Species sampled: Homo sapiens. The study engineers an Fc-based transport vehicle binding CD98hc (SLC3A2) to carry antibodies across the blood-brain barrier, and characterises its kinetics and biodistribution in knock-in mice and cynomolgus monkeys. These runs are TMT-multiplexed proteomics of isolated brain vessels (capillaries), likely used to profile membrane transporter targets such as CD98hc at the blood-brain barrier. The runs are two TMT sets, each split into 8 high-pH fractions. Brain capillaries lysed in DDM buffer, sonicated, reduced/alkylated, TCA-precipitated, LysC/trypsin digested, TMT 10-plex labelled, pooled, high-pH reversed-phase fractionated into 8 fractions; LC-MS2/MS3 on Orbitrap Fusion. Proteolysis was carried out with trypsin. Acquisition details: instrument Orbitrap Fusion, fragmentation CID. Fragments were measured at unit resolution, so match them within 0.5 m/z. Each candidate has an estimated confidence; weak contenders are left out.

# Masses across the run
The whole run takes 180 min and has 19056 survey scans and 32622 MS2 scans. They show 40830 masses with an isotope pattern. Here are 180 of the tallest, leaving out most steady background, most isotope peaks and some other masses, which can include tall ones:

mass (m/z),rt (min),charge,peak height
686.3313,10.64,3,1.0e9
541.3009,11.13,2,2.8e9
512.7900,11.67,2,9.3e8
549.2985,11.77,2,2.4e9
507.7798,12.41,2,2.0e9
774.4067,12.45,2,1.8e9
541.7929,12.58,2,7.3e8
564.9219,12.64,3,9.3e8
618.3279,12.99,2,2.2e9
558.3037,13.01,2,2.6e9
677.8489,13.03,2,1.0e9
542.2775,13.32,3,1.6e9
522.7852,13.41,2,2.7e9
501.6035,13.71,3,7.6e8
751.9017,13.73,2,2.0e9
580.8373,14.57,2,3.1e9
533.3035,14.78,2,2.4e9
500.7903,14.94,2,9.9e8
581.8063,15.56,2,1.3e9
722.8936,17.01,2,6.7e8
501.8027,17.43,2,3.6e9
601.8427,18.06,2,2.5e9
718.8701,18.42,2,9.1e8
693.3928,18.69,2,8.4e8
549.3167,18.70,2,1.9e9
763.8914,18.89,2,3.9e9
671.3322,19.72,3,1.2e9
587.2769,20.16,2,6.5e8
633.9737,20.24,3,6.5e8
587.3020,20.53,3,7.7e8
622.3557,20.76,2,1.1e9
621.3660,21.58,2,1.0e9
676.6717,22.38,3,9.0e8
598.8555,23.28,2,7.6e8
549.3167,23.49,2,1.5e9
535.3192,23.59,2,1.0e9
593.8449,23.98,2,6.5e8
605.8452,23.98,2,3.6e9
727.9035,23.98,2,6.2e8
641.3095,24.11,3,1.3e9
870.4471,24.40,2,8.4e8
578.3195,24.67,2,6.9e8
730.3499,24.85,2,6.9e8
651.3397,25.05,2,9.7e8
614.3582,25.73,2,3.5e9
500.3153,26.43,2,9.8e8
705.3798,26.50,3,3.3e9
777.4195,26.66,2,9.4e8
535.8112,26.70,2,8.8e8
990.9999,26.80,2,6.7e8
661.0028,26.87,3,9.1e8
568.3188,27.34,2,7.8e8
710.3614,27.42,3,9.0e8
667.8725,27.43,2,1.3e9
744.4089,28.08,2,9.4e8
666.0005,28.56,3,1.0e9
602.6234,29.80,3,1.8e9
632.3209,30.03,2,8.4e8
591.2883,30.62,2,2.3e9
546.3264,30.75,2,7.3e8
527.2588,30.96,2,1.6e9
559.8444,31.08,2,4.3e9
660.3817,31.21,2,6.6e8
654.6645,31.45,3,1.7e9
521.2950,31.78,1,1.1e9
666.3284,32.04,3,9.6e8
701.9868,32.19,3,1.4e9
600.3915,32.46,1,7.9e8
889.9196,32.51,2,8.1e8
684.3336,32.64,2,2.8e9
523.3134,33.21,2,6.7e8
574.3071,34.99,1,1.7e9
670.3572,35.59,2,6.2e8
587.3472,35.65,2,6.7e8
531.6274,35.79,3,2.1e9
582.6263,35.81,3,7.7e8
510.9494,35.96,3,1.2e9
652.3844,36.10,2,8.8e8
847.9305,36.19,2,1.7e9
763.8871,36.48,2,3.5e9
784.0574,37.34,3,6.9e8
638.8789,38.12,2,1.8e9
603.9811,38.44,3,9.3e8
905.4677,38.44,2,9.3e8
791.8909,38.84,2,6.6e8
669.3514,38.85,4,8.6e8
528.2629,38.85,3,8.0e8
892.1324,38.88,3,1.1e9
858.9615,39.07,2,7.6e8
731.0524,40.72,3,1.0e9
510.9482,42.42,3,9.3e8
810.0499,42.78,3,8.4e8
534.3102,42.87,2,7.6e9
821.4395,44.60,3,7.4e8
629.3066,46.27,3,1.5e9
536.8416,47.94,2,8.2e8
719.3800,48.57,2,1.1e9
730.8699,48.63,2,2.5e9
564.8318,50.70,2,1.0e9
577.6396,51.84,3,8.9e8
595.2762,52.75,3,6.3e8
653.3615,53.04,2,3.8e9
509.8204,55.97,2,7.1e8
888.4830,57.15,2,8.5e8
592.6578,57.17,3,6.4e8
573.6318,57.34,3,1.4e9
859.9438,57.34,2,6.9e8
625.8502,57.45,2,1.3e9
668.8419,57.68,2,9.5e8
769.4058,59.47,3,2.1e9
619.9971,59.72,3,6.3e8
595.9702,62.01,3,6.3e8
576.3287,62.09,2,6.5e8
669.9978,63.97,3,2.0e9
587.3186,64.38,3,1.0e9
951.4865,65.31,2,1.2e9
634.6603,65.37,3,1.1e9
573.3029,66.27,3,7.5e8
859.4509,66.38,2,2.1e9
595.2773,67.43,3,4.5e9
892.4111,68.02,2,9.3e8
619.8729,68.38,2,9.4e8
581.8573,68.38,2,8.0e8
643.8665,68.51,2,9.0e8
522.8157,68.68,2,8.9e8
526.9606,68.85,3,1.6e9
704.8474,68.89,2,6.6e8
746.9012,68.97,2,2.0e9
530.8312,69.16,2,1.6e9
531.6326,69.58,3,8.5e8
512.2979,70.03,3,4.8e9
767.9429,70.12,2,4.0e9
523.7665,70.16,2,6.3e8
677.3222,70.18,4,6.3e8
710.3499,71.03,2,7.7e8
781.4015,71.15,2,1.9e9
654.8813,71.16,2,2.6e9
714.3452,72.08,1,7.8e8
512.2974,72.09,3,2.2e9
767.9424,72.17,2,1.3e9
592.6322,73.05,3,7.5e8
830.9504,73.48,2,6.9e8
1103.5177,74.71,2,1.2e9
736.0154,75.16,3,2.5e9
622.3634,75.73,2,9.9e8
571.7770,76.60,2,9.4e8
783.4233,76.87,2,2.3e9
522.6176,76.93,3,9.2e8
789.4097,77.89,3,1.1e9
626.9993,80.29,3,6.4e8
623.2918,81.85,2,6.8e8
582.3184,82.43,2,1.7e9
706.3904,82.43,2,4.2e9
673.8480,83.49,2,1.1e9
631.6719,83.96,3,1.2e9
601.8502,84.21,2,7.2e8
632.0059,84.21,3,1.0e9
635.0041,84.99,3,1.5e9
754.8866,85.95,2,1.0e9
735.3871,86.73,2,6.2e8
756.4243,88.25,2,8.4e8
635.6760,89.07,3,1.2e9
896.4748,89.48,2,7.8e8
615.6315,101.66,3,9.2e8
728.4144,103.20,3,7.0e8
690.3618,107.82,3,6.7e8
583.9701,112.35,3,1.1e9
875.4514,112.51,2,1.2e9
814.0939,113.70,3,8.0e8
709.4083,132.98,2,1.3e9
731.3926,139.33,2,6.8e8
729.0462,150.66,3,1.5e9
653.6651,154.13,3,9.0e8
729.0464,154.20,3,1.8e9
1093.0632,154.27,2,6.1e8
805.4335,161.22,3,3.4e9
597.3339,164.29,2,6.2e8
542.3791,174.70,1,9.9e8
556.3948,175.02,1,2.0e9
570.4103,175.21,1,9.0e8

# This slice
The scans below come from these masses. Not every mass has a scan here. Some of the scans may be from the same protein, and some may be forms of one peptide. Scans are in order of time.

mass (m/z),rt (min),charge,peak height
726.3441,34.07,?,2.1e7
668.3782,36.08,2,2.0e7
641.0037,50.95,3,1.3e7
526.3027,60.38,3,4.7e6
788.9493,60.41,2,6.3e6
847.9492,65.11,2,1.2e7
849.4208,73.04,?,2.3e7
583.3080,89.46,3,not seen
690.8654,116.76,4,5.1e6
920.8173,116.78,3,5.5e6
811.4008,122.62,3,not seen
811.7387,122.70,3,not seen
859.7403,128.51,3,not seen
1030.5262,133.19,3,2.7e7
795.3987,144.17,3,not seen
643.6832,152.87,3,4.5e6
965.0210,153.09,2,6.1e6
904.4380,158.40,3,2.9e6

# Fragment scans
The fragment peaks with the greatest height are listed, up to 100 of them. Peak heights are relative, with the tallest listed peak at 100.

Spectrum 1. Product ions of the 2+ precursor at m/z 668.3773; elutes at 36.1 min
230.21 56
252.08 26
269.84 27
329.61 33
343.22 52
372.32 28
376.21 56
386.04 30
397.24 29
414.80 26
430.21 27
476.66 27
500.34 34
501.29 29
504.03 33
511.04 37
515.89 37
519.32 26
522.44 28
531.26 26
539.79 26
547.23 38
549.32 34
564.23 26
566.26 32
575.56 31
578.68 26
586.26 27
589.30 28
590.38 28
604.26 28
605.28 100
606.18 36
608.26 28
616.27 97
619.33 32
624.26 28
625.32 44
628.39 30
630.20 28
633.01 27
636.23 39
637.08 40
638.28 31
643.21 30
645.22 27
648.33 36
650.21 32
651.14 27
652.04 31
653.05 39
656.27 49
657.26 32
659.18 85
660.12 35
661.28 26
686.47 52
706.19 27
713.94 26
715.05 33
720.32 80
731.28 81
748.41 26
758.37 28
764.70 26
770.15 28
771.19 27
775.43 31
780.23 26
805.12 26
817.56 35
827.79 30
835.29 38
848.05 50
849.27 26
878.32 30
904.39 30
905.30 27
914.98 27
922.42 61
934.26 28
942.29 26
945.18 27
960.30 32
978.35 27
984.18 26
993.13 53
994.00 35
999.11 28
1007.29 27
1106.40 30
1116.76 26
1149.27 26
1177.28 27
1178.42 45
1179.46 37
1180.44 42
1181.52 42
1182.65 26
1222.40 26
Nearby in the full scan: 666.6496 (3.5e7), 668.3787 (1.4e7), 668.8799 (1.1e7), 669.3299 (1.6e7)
Call: (+229.16)-LASDDTQK(+229.16) [99%]
Annotated peaks:
- 376.21: y1
- 605.28: y3
- 720.32: y4
- 835.29: y5
- 922.42: y6
- 343.22: b1
- 501.29: b3
- 616.27: b4
- 731.28: b5
- 960.30: b7
- 942.29: b7-H2O
- 659.18: precursor-H2O++
- 606.18: y3 iso1

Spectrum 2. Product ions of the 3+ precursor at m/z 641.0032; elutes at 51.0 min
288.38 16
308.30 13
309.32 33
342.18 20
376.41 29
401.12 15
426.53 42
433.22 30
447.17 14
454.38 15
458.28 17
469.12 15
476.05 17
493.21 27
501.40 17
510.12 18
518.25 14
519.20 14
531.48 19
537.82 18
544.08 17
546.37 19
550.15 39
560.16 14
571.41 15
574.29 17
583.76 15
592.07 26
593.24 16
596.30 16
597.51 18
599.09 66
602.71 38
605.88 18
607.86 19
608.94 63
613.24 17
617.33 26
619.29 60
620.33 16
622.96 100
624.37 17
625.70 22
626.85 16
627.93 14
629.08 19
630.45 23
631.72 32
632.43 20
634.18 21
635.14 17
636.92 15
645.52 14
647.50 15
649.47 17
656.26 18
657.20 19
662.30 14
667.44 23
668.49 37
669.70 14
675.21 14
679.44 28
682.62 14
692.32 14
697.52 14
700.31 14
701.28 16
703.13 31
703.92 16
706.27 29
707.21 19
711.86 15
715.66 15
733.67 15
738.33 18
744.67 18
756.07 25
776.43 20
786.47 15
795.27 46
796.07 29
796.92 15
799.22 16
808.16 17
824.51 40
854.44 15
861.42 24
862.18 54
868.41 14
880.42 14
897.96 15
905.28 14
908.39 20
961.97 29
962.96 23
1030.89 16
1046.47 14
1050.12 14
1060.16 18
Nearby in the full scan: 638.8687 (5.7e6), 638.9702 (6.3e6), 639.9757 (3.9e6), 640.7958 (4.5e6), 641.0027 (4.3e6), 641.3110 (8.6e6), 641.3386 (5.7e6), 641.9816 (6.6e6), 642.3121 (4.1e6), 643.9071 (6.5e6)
Call: DGTHVVENVDATHIGK(+229.16) [99%]
Annotated peaks:
- 376.41: y1
- 433.22: y2
- 546.37: y3
- 756.07: y12++
- 824.51: y13++
- 550.15: y13+++
- 602.71: y15+++
- 510.12: b5
- 738.33: b7
- 426.53: b8++

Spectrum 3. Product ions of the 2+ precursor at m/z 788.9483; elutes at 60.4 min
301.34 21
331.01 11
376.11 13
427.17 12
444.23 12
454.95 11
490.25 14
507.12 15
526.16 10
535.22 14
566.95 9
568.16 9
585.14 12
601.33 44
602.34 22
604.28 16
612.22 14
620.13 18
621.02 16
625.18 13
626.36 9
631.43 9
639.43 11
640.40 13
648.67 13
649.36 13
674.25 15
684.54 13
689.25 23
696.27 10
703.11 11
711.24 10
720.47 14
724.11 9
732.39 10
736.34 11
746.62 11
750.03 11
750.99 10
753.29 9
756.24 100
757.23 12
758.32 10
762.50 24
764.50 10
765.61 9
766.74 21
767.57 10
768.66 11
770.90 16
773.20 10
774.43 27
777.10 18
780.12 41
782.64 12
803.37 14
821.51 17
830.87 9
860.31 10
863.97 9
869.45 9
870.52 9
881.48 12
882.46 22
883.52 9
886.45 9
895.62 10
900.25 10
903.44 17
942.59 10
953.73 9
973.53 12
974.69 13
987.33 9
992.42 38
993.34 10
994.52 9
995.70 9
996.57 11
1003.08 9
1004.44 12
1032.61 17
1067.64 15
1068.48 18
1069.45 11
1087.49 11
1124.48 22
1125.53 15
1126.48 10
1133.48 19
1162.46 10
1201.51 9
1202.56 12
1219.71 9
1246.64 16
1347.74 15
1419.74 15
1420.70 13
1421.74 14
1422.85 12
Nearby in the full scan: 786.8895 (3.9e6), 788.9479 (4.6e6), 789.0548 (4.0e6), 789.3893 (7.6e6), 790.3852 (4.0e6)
Call: (+229.16)-TLTEEGINNK(+229.16) [99%]
Annotated peaks:
- 376.11: y1
- 490.25: y2
- 604.28: y3
- 774.43: y5
- 903.44: y6
- 1032.61: y7
- 1133.48: y8
- 1246.64: y9
- 444.23: b2
- 674.25: b4
- 803.37: b5
- 860.31: b6
- 973.53: b7
- 1087.49: b8
- 1201.51: b9
- 886.45: y6-NH3
- 780.12: precursor-H2O++

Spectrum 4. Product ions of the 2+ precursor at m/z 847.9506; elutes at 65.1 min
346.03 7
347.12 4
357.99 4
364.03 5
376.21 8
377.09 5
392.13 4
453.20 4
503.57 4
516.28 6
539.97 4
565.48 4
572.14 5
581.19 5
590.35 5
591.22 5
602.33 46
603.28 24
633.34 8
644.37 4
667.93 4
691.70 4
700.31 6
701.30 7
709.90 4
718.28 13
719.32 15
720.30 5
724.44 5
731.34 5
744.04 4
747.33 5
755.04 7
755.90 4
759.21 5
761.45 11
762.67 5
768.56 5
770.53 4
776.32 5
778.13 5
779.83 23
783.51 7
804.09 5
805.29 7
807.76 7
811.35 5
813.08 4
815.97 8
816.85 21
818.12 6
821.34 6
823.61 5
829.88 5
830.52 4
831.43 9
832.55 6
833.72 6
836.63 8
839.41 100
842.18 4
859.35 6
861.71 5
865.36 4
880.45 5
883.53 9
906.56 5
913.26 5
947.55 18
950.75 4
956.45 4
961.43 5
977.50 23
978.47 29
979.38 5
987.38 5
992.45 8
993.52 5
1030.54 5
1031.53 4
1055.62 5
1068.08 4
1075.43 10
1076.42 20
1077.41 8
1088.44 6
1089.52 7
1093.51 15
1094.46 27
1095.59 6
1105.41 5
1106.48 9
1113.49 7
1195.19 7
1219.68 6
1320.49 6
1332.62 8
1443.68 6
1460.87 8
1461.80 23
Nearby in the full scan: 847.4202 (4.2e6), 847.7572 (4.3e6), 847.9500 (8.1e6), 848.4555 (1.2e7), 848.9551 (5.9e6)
Call: HPELLQPYDPEK(+229.16) [99%]
Annotated peaks:
- 376.21: y1
- 602.33: y3
- 880.45: y5
- 977.50: y6
- 779.83: y11++
- 590.35: b5
- 718.28: b6
- 978.47: b8
- 1093.51: b9
- 346.03: b3-H2O
- 701.30: b6-NH3
- 961.43: b8-NH3
- 1075.43: b9-H2O
- 1076.42: b9-NH3
- 839.41: precursor-H2O++
- 603.28: y3 iso1
- 979.38: b8 iso1
- 1077.41: b9-NH3 iso1

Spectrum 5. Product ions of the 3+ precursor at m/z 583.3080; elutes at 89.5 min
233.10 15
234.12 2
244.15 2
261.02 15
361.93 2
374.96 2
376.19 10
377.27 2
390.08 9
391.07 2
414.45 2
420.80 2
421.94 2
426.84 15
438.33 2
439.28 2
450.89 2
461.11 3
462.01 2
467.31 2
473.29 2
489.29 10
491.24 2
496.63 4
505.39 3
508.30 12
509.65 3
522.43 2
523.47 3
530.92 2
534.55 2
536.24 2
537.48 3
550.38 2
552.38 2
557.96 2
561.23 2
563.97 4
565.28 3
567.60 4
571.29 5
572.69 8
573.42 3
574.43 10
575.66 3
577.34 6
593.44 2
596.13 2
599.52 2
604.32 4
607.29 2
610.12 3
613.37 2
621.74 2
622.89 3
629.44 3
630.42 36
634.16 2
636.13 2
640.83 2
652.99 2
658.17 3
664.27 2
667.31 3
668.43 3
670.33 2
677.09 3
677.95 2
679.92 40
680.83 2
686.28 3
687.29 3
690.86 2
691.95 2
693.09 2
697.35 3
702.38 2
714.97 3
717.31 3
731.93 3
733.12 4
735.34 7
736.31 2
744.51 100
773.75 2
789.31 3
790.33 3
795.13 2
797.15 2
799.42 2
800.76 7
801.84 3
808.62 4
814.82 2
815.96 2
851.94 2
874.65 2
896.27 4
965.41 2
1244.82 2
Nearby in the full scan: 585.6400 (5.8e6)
Call: FLEVDEYPEHIK(+229.16) [99%]
Annotated peaks:
- 376.19: y1
- 489.29: y2
- 426.84: y5++
- 508.30: y6++
- 572.69: y7++
- 679.92: y9++
- 744.51: y10++
- 261.02: b2
- 390.08: b3
- 896.27: b7
- 233.10: a2
- 630.42: y8++ or b10++
- 377.27: y1 iso1
- 391.07: b3 iso1

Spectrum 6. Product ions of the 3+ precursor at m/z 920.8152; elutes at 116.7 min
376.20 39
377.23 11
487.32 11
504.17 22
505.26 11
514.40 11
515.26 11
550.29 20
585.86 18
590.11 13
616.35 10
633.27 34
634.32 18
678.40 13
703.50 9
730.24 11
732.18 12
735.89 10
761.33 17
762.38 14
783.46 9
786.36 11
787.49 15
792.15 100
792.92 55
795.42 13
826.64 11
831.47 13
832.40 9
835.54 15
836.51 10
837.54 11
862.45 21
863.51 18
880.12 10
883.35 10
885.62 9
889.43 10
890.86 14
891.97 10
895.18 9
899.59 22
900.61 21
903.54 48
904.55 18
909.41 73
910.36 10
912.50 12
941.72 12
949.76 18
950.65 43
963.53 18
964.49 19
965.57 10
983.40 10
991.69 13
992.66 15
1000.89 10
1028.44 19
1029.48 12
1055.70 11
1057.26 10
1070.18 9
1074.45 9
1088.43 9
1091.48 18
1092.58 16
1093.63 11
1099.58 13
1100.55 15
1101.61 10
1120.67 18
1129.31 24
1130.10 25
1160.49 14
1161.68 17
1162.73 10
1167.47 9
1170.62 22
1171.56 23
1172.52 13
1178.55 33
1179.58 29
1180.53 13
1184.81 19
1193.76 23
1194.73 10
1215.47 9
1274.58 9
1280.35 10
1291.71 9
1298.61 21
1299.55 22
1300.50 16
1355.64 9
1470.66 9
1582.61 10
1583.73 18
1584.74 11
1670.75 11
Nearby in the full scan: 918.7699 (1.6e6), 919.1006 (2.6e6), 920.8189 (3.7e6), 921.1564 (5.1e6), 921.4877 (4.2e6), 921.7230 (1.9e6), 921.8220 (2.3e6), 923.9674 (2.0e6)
Call: (+229.16)-ALENELEAAQGNLSQTTQEQK(+229.16) [99%]
Annotated peaks:
- 376.20: y1
- 504.17: y2
- 633.27: y3
- 761.33: y4
- 862.45: y5
- 963.53: y6
- 1091.48: y7
- 1178.55: y8
- 1291.71: y9
- 703.50: y10++
- 831.47: y13++
- 786.36: b5
- 1028.44: b7
- 1099.58: b8
- 1170.62: b9
- 1298.61: b10
- 1355.64: b11
- 678.40: b11++
- 792.15: b13++
- 835.54: b14++
- 1074.45: y7-NH3
- 1274.58: y9-NH3
- 515.26: a3
- 899.59: b15++ or b6
- 377.23: y1 iso1
- 634.32: y3 iso1
- 1029.48: b7 iso1
- 1179.58: y8 iso1

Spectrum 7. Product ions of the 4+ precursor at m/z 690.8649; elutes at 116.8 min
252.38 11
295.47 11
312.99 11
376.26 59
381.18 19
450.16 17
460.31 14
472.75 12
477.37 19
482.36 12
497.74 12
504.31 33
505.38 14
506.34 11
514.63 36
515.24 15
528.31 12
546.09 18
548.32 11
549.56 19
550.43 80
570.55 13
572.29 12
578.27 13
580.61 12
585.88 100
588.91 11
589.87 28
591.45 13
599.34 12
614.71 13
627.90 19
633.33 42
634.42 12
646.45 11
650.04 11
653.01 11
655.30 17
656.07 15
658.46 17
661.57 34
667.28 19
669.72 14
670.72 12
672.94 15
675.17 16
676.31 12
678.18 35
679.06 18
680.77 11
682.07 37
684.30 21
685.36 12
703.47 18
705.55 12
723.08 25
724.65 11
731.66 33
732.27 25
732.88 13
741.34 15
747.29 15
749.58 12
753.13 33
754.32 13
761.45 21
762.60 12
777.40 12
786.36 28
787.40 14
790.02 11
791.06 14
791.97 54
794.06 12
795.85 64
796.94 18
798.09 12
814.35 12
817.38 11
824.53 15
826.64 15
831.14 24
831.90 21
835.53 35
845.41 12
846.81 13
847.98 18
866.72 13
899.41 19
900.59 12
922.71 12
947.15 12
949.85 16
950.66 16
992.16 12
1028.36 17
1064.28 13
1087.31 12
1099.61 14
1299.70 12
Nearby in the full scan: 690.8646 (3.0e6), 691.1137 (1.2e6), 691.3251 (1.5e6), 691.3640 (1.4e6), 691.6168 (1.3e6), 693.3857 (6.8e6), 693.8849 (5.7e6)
The same neutral mass as scan 6, in a different charge state and at about the same time. Recurring here: that scan's b11++, b13++, b14++, y1, y2, y3, y4 and y10++.
Call: (+229.16)-ALENELEAAQGNLSQTTQEQK(+229.16) [99%]
Annotated peaks:
- 376.26: y1
- 504.31: y2
- 633.33: y3
- 761.45: y4
- 703.47: y10++
- 731.66: y11++
- 795.85: y12++
- 786.36: b5
- 1099.61: b8
- 550.43: b8++
- 585.88: b9++
- 650.04: b10++
- 678.18: b11++
- 791.97: b13++
- 835.53: b14++
- 845.41: y5-NH3
- 899.41: b6 or b15++
- 505.38: y2 iso1
- 634.42: y3 iso1
- 762.60: y4 iso1
- 787.40: b5 iso1

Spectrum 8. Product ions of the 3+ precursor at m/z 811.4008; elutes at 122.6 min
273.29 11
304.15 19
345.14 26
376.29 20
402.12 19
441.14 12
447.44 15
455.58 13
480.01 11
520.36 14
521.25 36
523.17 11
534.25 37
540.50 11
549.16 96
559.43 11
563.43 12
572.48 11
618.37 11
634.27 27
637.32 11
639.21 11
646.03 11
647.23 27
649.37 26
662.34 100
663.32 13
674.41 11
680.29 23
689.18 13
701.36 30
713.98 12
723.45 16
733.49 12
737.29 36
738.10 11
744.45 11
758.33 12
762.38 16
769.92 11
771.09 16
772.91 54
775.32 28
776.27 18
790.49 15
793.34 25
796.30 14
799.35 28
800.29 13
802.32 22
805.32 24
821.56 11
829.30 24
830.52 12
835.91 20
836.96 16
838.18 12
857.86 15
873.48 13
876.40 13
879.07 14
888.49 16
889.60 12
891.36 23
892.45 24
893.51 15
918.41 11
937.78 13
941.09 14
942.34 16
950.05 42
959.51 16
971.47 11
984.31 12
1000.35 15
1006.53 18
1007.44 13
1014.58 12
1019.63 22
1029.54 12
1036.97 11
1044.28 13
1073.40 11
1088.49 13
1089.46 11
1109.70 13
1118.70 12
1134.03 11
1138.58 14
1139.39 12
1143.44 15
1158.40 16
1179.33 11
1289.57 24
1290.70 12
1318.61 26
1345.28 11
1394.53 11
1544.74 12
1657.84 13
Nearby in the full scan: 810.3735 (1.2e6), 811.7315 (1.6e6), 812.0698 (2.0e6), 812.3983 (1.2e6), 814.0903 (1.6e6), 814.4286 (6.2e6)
Call: (+229.16)-DLQDQLSEMHDELDSAK(+229.16) [99%]
Annotated peaks:
- 376.29: y1
- 534.25: y3
- 649.37: y4
- 762.38: y5
- 891.36: y6
- 1006.53: y7
- 1143.44: y8
- 572.48: y8++
- 802.32: y12++
- 345.14: b1
- 701.36: b4
- 829.30: b5
- 1029.54: b7
- 1289.57: b9
- 713.98: b10++
- 835.91: b12++
- 892.45: b13++
- 950.05: b14++
- 873.48: y6-H2O
- 737.29: y11-H2O++ or y11-NH3++
- 1007.44: y7 iso1
- 1290.70: b9 iso1

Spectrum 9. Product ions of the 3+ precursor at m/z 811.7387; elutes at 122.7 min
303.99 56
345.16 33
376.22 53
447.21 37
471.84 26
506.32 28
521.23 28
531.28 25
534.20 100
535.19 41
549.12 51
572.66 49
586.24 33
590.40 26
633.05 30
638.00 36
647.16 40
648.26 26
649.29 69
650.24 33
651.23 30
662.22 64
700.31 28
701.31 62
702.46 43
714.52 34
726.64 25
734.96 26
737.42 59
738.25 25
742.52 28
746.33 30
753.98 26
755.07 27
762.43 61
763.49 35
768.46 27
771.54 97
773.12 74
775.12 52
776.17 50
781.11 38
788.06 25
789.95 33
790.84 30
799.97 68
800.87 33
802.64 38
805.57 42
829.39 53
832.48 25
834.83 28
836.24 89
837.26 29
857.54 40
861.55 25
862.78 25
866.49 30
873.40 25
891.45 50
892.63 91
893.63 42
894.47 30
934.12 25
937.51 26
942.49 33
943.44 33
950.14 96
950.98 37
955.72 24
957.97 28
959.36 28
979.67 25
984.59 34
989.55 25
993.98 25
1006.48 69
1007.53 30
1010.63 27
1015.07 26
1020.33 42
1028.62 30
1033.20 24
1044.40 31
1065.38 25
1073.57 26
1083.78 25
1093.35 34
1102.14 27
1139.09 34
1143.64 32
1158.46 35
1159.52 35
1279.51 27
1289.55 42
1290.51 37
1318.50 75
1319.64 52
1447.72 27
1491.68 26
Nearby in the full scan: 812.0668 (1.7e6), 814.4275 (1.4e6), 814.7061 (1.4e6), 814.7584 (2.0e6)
Call: (+229.16)-DLQDQLSEMHDELDSAK(+229.16) as its M+1 isotope [99%]
Annotated peaks:
- 376.22: y1
- 447.21: y2
- 534.20: y3
- 649.29: y4
- 762.43: y5
- 891.45: y6
- 1006.48: y7
- 1143.64: y8
- 572.66: y8++
- 638.00: y9++
- 746.33: y11++
- 802.64: y12++
- 866.49: y13++
- 1044.40: y16++
- 345.16: b1
- 586.24: b3
- 701.31: b4
- 829.39: b5
- 942.49: b6
- 471.84: b6++
- 1158.46: b8
- 1289.55: b9
- 771.54: b11++
- 892.63: b13++
- 950.14: b14++
- 873.40: y6-H2O
- 989.55: y7-NH3
- 805.57: precursor-H2O+++
- 535.19: y3 iso1
- 650.24: y4 iso1
- 763.49: y5 iso1
- 1007.53: y7 iso1
- 1290.51: b9 iso1

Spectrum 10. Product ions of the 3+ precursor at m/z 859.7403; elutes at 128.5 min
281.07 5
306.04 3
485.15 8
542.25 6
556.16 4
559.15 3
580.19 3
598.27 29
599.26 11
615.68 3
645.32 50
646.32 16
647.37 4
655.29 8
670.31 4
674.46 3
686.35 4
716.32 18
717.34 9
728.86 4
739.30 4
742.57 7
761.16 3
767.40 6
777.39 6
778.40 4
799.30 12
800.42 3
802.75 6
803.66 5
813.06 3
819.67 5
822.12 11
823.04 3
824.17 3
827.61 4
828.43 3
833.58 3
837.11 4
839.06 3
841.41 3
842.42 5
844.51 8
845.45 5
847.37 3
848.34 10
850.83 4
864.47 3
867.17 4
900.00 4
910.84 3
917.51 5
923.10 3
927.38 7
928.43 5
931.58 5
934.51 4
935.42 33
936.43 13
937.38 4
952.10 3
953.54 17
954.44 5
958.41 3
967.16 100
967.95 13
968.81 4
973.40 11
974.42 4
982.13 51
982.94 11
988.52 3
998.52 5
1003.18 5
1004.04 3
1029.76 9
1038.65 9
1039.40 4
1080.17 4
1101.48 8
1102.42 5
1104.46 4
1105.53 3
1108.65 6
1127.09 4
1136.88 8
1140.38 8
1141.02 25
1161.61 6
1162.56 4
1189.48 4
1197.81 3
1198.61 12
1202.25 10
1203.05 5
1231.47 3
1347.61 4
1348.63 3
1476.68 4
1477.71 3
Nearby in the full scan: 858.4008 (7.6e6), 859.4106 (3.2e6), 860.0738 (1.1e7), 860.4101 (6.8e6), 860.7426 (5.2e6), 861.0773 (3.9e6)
Call: (+229.16)-TVESMSAPEWEGAEQAPELMR [99%]
Annotated peaks:
- 306.04: y2
- 645.32: y5
- 716.32: y6
- 844.51: y7
- 973.40: y8
- 1101.48: y10
- 822.12: y14++
- 777.39: b5
- 864.47: b6
- 935.42: b7
- 1161.61: b9
- 1347.61: b10
- 1476.68: b11
- 967.16: b16++
- 1202.25: b20++
- 848.34: y15-H2O++
- 717.34: y6 iso1
- 778.40: b5 iso1
- 845.45: y7 iso1
- 936.43: b7 iso1
- 974.42: y8 iso1
- 1102.42: y10 iso1
- 1162.56: b9 iso1
- 1348.63: b10 iso1
- 1477.71: b11 iso1

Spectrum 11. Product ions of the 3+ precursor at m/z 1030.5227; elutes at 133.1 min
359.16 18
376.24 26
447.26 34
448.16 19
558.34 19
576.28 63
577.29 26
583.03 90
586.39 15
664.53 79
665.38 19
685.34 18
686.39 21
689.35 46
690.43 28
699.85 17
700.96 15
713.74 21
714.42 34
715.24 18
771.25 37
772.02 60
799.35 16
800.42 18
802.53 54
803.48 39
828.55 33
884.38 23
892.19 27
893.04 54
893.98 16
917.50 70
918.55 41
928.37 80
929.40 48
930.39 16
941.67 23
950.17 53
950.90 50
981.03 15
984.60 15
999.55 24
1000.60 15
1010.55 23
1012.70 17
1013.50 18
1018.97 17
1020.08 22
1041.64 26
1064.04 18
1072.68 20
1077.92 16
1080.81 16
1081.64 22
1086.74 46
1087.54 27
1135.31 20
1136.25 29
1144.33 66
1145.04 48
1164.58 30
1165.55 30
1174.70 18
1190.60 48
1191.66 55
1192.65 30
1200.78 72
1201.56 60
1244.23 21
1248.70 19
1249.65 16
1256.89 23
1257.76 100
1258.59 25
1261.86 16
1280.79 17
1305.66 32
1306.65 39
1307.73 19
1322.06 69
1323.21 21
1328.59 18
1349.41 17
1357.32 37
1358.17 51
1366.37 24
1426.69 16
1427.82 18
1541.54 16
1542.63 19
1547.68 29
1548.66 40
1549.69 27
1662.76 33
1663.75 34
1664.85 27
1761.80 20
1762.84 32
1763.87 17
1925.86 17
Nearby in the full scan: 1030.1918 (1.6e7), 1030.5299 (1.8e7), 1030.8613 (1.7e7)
Call: (+229.16)-EGLGVN(+0.98)EVHYVDNQDC(+57.02)IDLIEAK(+229.16) [40%]; alternatively (+229.16)-EGLGVNEVHYVDNQ(+0.98)DC(+57.02)IDLIEAK(+229.16) [30%]; alternatively (+229.16)-EGLGVNEVHYVDN(+0.98)QDC(+57.02)IDLIEAK(+229.16) [15%]
The peaks do not settle the modification site.
Annotated peaks under the best match:
- 376.24: y1
- 447.26: y2
- 576.28: y3
- 689.35: y4
- 802.53: y5
- 917.50: y6
- 1190.60: y8
- 1305.66: y9
- 1547.68: y11
- 1662.76: y12
- 1761.80: y13
- 1366.37: y22++
- 359.16: b1
- 586.39: b4
- 685.34: b5
- 800.42: b6
- 1328.59: b10
- 1427.82: b11
- 714.42: b11++
- 1542.63: b12
- 772.02: b12++
- 893.04: b14++
- 950.17: b15++
- 1086.74: b17++
- 1144.33: b18++
- 1200.78: b19++
- 1257.76: b20++
- 1322.06: b21++
- 1010.55: b8-H2O
- 1077.92: b17-H2O++
- 1248.70: b20-H2O++
- 558.34: y3-H2O or a4
- 884.38: b14-NH3++ or b14-H2O++
- 577.29: y3 iso1
- 918.55: y6 iso1
- 1663.75: y12 iso1

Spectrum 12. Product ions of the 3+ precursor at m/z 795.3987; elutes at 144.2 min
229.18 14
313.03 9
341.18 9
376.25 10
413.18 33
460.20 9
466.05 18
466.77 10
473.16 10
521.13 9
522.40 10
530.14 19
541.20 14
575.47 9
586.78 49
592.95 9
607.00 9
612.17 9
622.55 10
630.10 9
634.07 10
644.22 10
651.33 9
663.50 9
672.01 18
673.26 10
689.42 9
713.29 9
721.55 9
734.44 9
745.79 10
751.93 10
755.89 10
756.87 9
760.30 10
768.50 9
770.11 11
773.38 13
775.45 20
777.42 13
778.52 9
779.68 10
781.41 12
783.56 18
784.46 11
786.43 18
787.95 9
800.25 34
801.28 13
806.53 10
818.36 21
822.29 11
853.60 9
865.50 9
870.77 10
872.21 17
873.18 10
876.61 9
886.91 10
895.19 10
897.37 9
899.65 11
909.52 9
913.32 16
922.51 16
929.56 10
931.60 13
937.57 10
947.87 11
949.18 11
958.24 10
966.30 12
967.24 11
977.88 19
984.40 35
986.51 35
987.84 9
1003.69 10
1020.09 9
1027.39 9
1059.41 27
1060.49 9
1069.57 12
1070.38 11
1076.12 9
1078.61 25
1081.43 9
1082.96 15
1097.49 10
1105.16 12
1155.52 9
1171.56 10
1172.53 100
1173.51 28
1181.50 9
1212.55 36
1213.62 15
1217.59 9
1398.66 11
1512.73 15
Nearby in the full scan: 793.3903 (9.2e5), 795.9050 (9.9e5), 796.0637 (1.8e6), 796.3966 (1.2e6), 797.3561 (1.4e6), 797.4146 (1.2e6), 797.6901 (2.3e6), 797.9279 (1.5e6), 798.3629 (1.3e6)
Call: (+229.16)-ENSEELQLPENPYAQPSPI [99%]
Annotated peaks:
- 229.18: y2
- 413.18: y4
- 541.20: y5
- 612.17: y6
- 775.45: y7
- 1212.55: y11
- 473.16: b2
- 818.36: b5
- 1059.41: b7
- 1172.53: b8
- 586.78: b8++
- 1398.66: b10
- 1512.73: b11
- 886.91: b13++
- 922.51: b14++
- 1078.61: b17++
- 800.25: b5-H2O
- 1155.52: b8-NH3
- 986.51: y9 or b15++
- 1060.49: b7 iso1
- 1173.51: b8 iso1
- 1213.62: y11 iso1

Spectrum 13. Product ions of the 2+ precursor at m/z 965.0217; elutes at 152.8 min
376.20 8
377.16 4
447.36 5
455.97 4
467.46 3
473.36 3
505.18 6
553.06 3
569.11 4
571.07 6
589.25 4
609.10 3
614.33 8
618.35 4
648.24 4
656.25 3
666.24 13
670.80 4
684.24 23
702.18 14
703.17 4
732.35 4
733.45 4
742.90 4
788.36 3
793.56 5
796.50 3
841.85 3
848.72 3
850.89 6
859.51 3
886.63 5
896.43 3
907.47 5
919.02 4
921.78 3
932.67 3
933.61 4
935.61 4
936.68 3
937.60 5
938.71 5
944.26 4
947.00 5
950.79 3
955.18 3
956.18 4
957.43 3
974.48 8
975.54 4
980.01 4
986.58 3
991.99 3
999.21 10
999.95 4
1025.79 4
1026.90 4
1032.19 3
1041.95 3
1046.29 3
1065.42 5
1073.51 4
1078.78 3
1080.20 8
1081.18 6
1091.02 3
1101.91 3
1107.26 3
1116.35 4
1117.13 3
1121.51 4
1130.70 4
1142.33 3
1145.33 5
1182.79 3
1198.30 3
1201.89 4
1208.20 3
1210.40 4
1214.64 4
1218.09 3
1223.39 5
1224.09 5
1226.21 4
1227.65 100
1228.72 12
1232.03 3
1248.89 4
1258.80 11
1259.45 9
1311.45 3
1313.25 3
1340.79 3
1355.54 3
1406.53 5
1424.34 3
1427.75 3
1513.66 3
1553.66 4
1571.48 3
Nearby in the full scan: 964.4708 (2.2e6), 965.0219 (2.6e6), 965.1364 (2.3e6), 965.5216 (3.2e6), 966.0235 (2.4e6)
Call: DIDTGSIPGVDQLIEK(+229.16) [99%]
Annotated peaks:
- 376.20: y1
- 505.18: y2
- 618.35: y3
- 859.51: y5
- 974.48: y6
- 1073.51: y7
- 1227.65: y9
- 1340.79: y10
- 1427.75: y11
- 589.25: b6
- 702.18: b7
- 1553.66: b15
- 957.43: y6-NH3
- 571.07: b6-H2O
- 684.24: b7-H2O
- 703.17: b7 iso1
- 975.54: y6 iso1
- 1228.72: y9 iso1

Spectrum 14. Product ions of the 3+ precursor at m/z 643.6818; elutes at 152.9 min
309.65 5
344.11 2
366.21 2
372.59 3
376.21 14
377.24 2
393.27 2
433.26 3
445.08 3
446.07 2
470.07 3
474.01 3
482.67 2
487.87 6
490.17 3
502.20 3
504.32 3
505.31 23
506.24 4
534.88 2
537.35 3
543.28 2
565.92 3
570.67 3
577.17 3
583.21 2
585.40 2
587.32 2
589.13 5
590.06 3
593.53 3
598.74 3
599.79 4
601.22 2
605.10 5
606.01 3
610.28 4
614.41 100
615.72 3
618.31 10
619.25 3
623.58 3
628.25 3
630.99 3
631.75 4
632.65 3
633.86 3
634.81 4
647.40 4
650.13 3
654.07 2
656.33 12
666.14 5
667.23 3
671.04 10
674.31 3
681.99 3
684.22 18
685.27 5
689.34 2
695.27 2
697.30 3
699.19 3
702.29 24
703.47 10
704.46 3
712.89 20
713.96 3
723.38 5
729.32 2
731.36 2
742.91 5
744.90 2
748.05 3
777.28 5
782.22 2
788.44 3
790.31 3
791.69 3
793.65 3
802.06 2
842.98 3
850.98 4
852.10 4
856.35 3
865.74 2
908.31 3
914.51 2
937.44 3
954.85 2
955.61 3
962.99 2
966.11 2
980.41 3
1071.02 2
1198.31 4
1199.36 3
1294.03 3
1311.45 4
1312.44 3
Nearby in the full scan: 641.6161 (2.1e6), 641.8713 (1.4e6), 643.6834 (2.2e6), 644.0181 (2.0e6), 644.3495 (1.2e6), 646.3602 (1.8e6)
Same neutral mass as scan 13, in a different charge state and at about the same time. The peaks in common include that scan's b6, b7, y1, y2 and y3.
Call: DIDTGSIPGVDQLIEK(+229.16) [99%]
Annotated peaks:
- 376.21: y1
- 505.31: y2
- 618.31: y3
- 731.36: y4
- 614.41: y9++
- 671.04: y10++
- 742.91: y12++
- 344.11: b3
- 445.08: b4
- 502.20: b5
- 589.13: b6
- 702.29: b7
- 856.35: b9
- 656.33: b13++
- 712.89: b14++
- 684.22: b7-H2O
- 377.24: y1 iso1
- 506.24: y2 iso1
- 619.25: y3 iso1
- 685.27: b7-H2O iso1
- 703.47: b7 iso1

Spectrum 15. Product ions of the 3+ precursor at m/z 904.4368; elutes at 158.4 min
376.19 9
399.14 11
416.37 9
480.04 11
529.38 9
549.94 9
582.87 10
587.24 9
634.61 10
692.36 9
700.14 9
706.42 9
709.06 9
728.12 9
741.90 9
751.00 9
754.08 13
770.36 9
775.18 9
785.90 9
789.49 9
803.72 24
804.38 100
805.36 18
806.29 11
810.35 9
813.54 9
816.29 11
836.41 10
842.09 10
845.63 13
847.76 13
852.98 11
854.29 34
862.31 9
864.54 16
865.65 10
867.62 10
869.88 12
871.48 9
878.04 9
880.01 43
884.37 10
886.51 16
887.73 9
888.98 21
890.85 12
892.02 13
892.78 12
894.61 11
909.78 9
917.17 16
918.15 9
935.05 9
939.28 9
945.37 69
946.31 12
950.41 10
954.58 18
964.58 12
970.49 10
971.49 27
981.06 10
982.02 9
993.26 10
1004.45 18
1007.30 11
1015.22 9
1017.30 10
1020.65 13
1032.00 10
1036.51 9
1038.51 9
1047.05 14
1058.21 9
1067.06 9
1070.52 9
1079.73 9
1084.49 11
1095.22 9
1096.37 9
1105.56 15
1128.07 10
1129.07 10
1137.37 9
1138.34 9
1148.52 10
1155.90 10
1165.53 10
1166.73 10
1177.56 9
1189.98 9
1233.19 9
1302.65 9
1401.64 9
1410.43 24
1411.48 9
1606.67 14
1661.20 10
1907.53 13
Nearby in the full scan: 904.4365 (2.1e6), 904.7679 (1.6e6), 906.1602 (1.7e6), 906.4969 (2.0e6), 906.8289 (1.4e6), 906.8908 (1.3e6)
Call: (+229.16)-WEFEESEEDPVTSIPYQLQR [99%]
Annotated peaks:
- 804.38: y6
- 1004.45: y8
- 1105.56: y9
- 709.06: y12++
- 692.36: b3
- 950.41: b5
- 1410.43: b9
- 1606.67: b11
- 803.72: b11++
- 854.29: b12++
- 954.58: b14++
- 399.14: y3-NH3
- 888.98: b13-H2O++
- 945.37: b14-H2O++
- 1084.49: b16++ or y18++
- 805.36: y6 iso1
- 1411.48: b9 iso1

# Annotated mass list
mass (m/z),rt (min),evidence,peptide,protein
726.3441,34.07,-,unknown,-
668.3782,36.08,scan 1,(+229.16)-LASDDTQK(+229.16),CGNL1
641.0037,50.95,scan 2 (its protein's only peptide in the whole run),DGTHVVENVDATHIGK(+229.16),F13A1 (rests on one peptide)
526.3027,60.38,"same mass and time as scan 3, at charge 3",(+229.16)-TLTEEGINNK(+229.16),CGNL1
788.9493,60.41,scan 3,(+229.16)-TLTEEGINNK(+229.16),CGNL1
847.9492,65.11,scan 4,HPELLQPYDPEK(+229.16),CGNL1
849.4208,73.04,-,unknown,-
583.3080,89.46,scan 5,FLEVDEYPEHIK(+229.16),USP47
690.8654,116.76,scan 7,(+229.16)-ALENELEAAQGNLSQTTQEQK(+229.16),CGNL1
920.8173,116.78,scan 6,(+229.16)-ALENELEAAQGNLSQTTQEQK(+229.16),CGNL1
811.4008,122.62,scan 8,(+229.16)-DLQDQLSEMHDELDSAK(+229.16),CGNL1
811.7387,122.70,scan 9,(+229.16)-DLQDQLSEMHDELDSAK(+229.16) as its M+1 isotope,CGNL1
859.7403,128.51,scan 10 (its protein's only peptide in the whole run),(+229.16)-TVESMSAPEWEGAEQAPELMR,DENND3 (rests on one peptide)
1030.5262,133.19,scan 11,(+229.16)-EGLGVN(+0.98)EVHYVDNQDC(+57.02)IDLIEAK(+229.16) (site uncertain),MYO6
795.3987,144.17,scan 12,(+229.16)-ENSEELQLPENPYAQPSPI,CGNL1
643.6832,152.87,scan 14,DIDTGSIPGVDQLIEK(+229.16),CGNL1
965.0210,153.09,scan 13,DIDTGSIPGVDQLIEK(+229.16),CGNL1
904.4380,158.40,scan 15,(+229.16)-WEFEESEEDPVTSIPYQLQR,USP47

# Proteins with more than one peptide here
- Scans 1, 3, 4, 6, 7, 8, 9, 12, 13 and 14: 7 peptides of Cingulin-like protein 1 (CGNL1, Q0VF96). These scans cover residues 21-28, 96-114, 148-159, 177-186, 344-359, 702-718 and 896-916 of its 1302 residues.
- Scans 5 and 15: 2 peptides of Ubiquitin carboxyl-terminal hydrolase 47 (USP47, Q96K76). These scans cover residues 219-238 and 572-583 of its 1375 residues.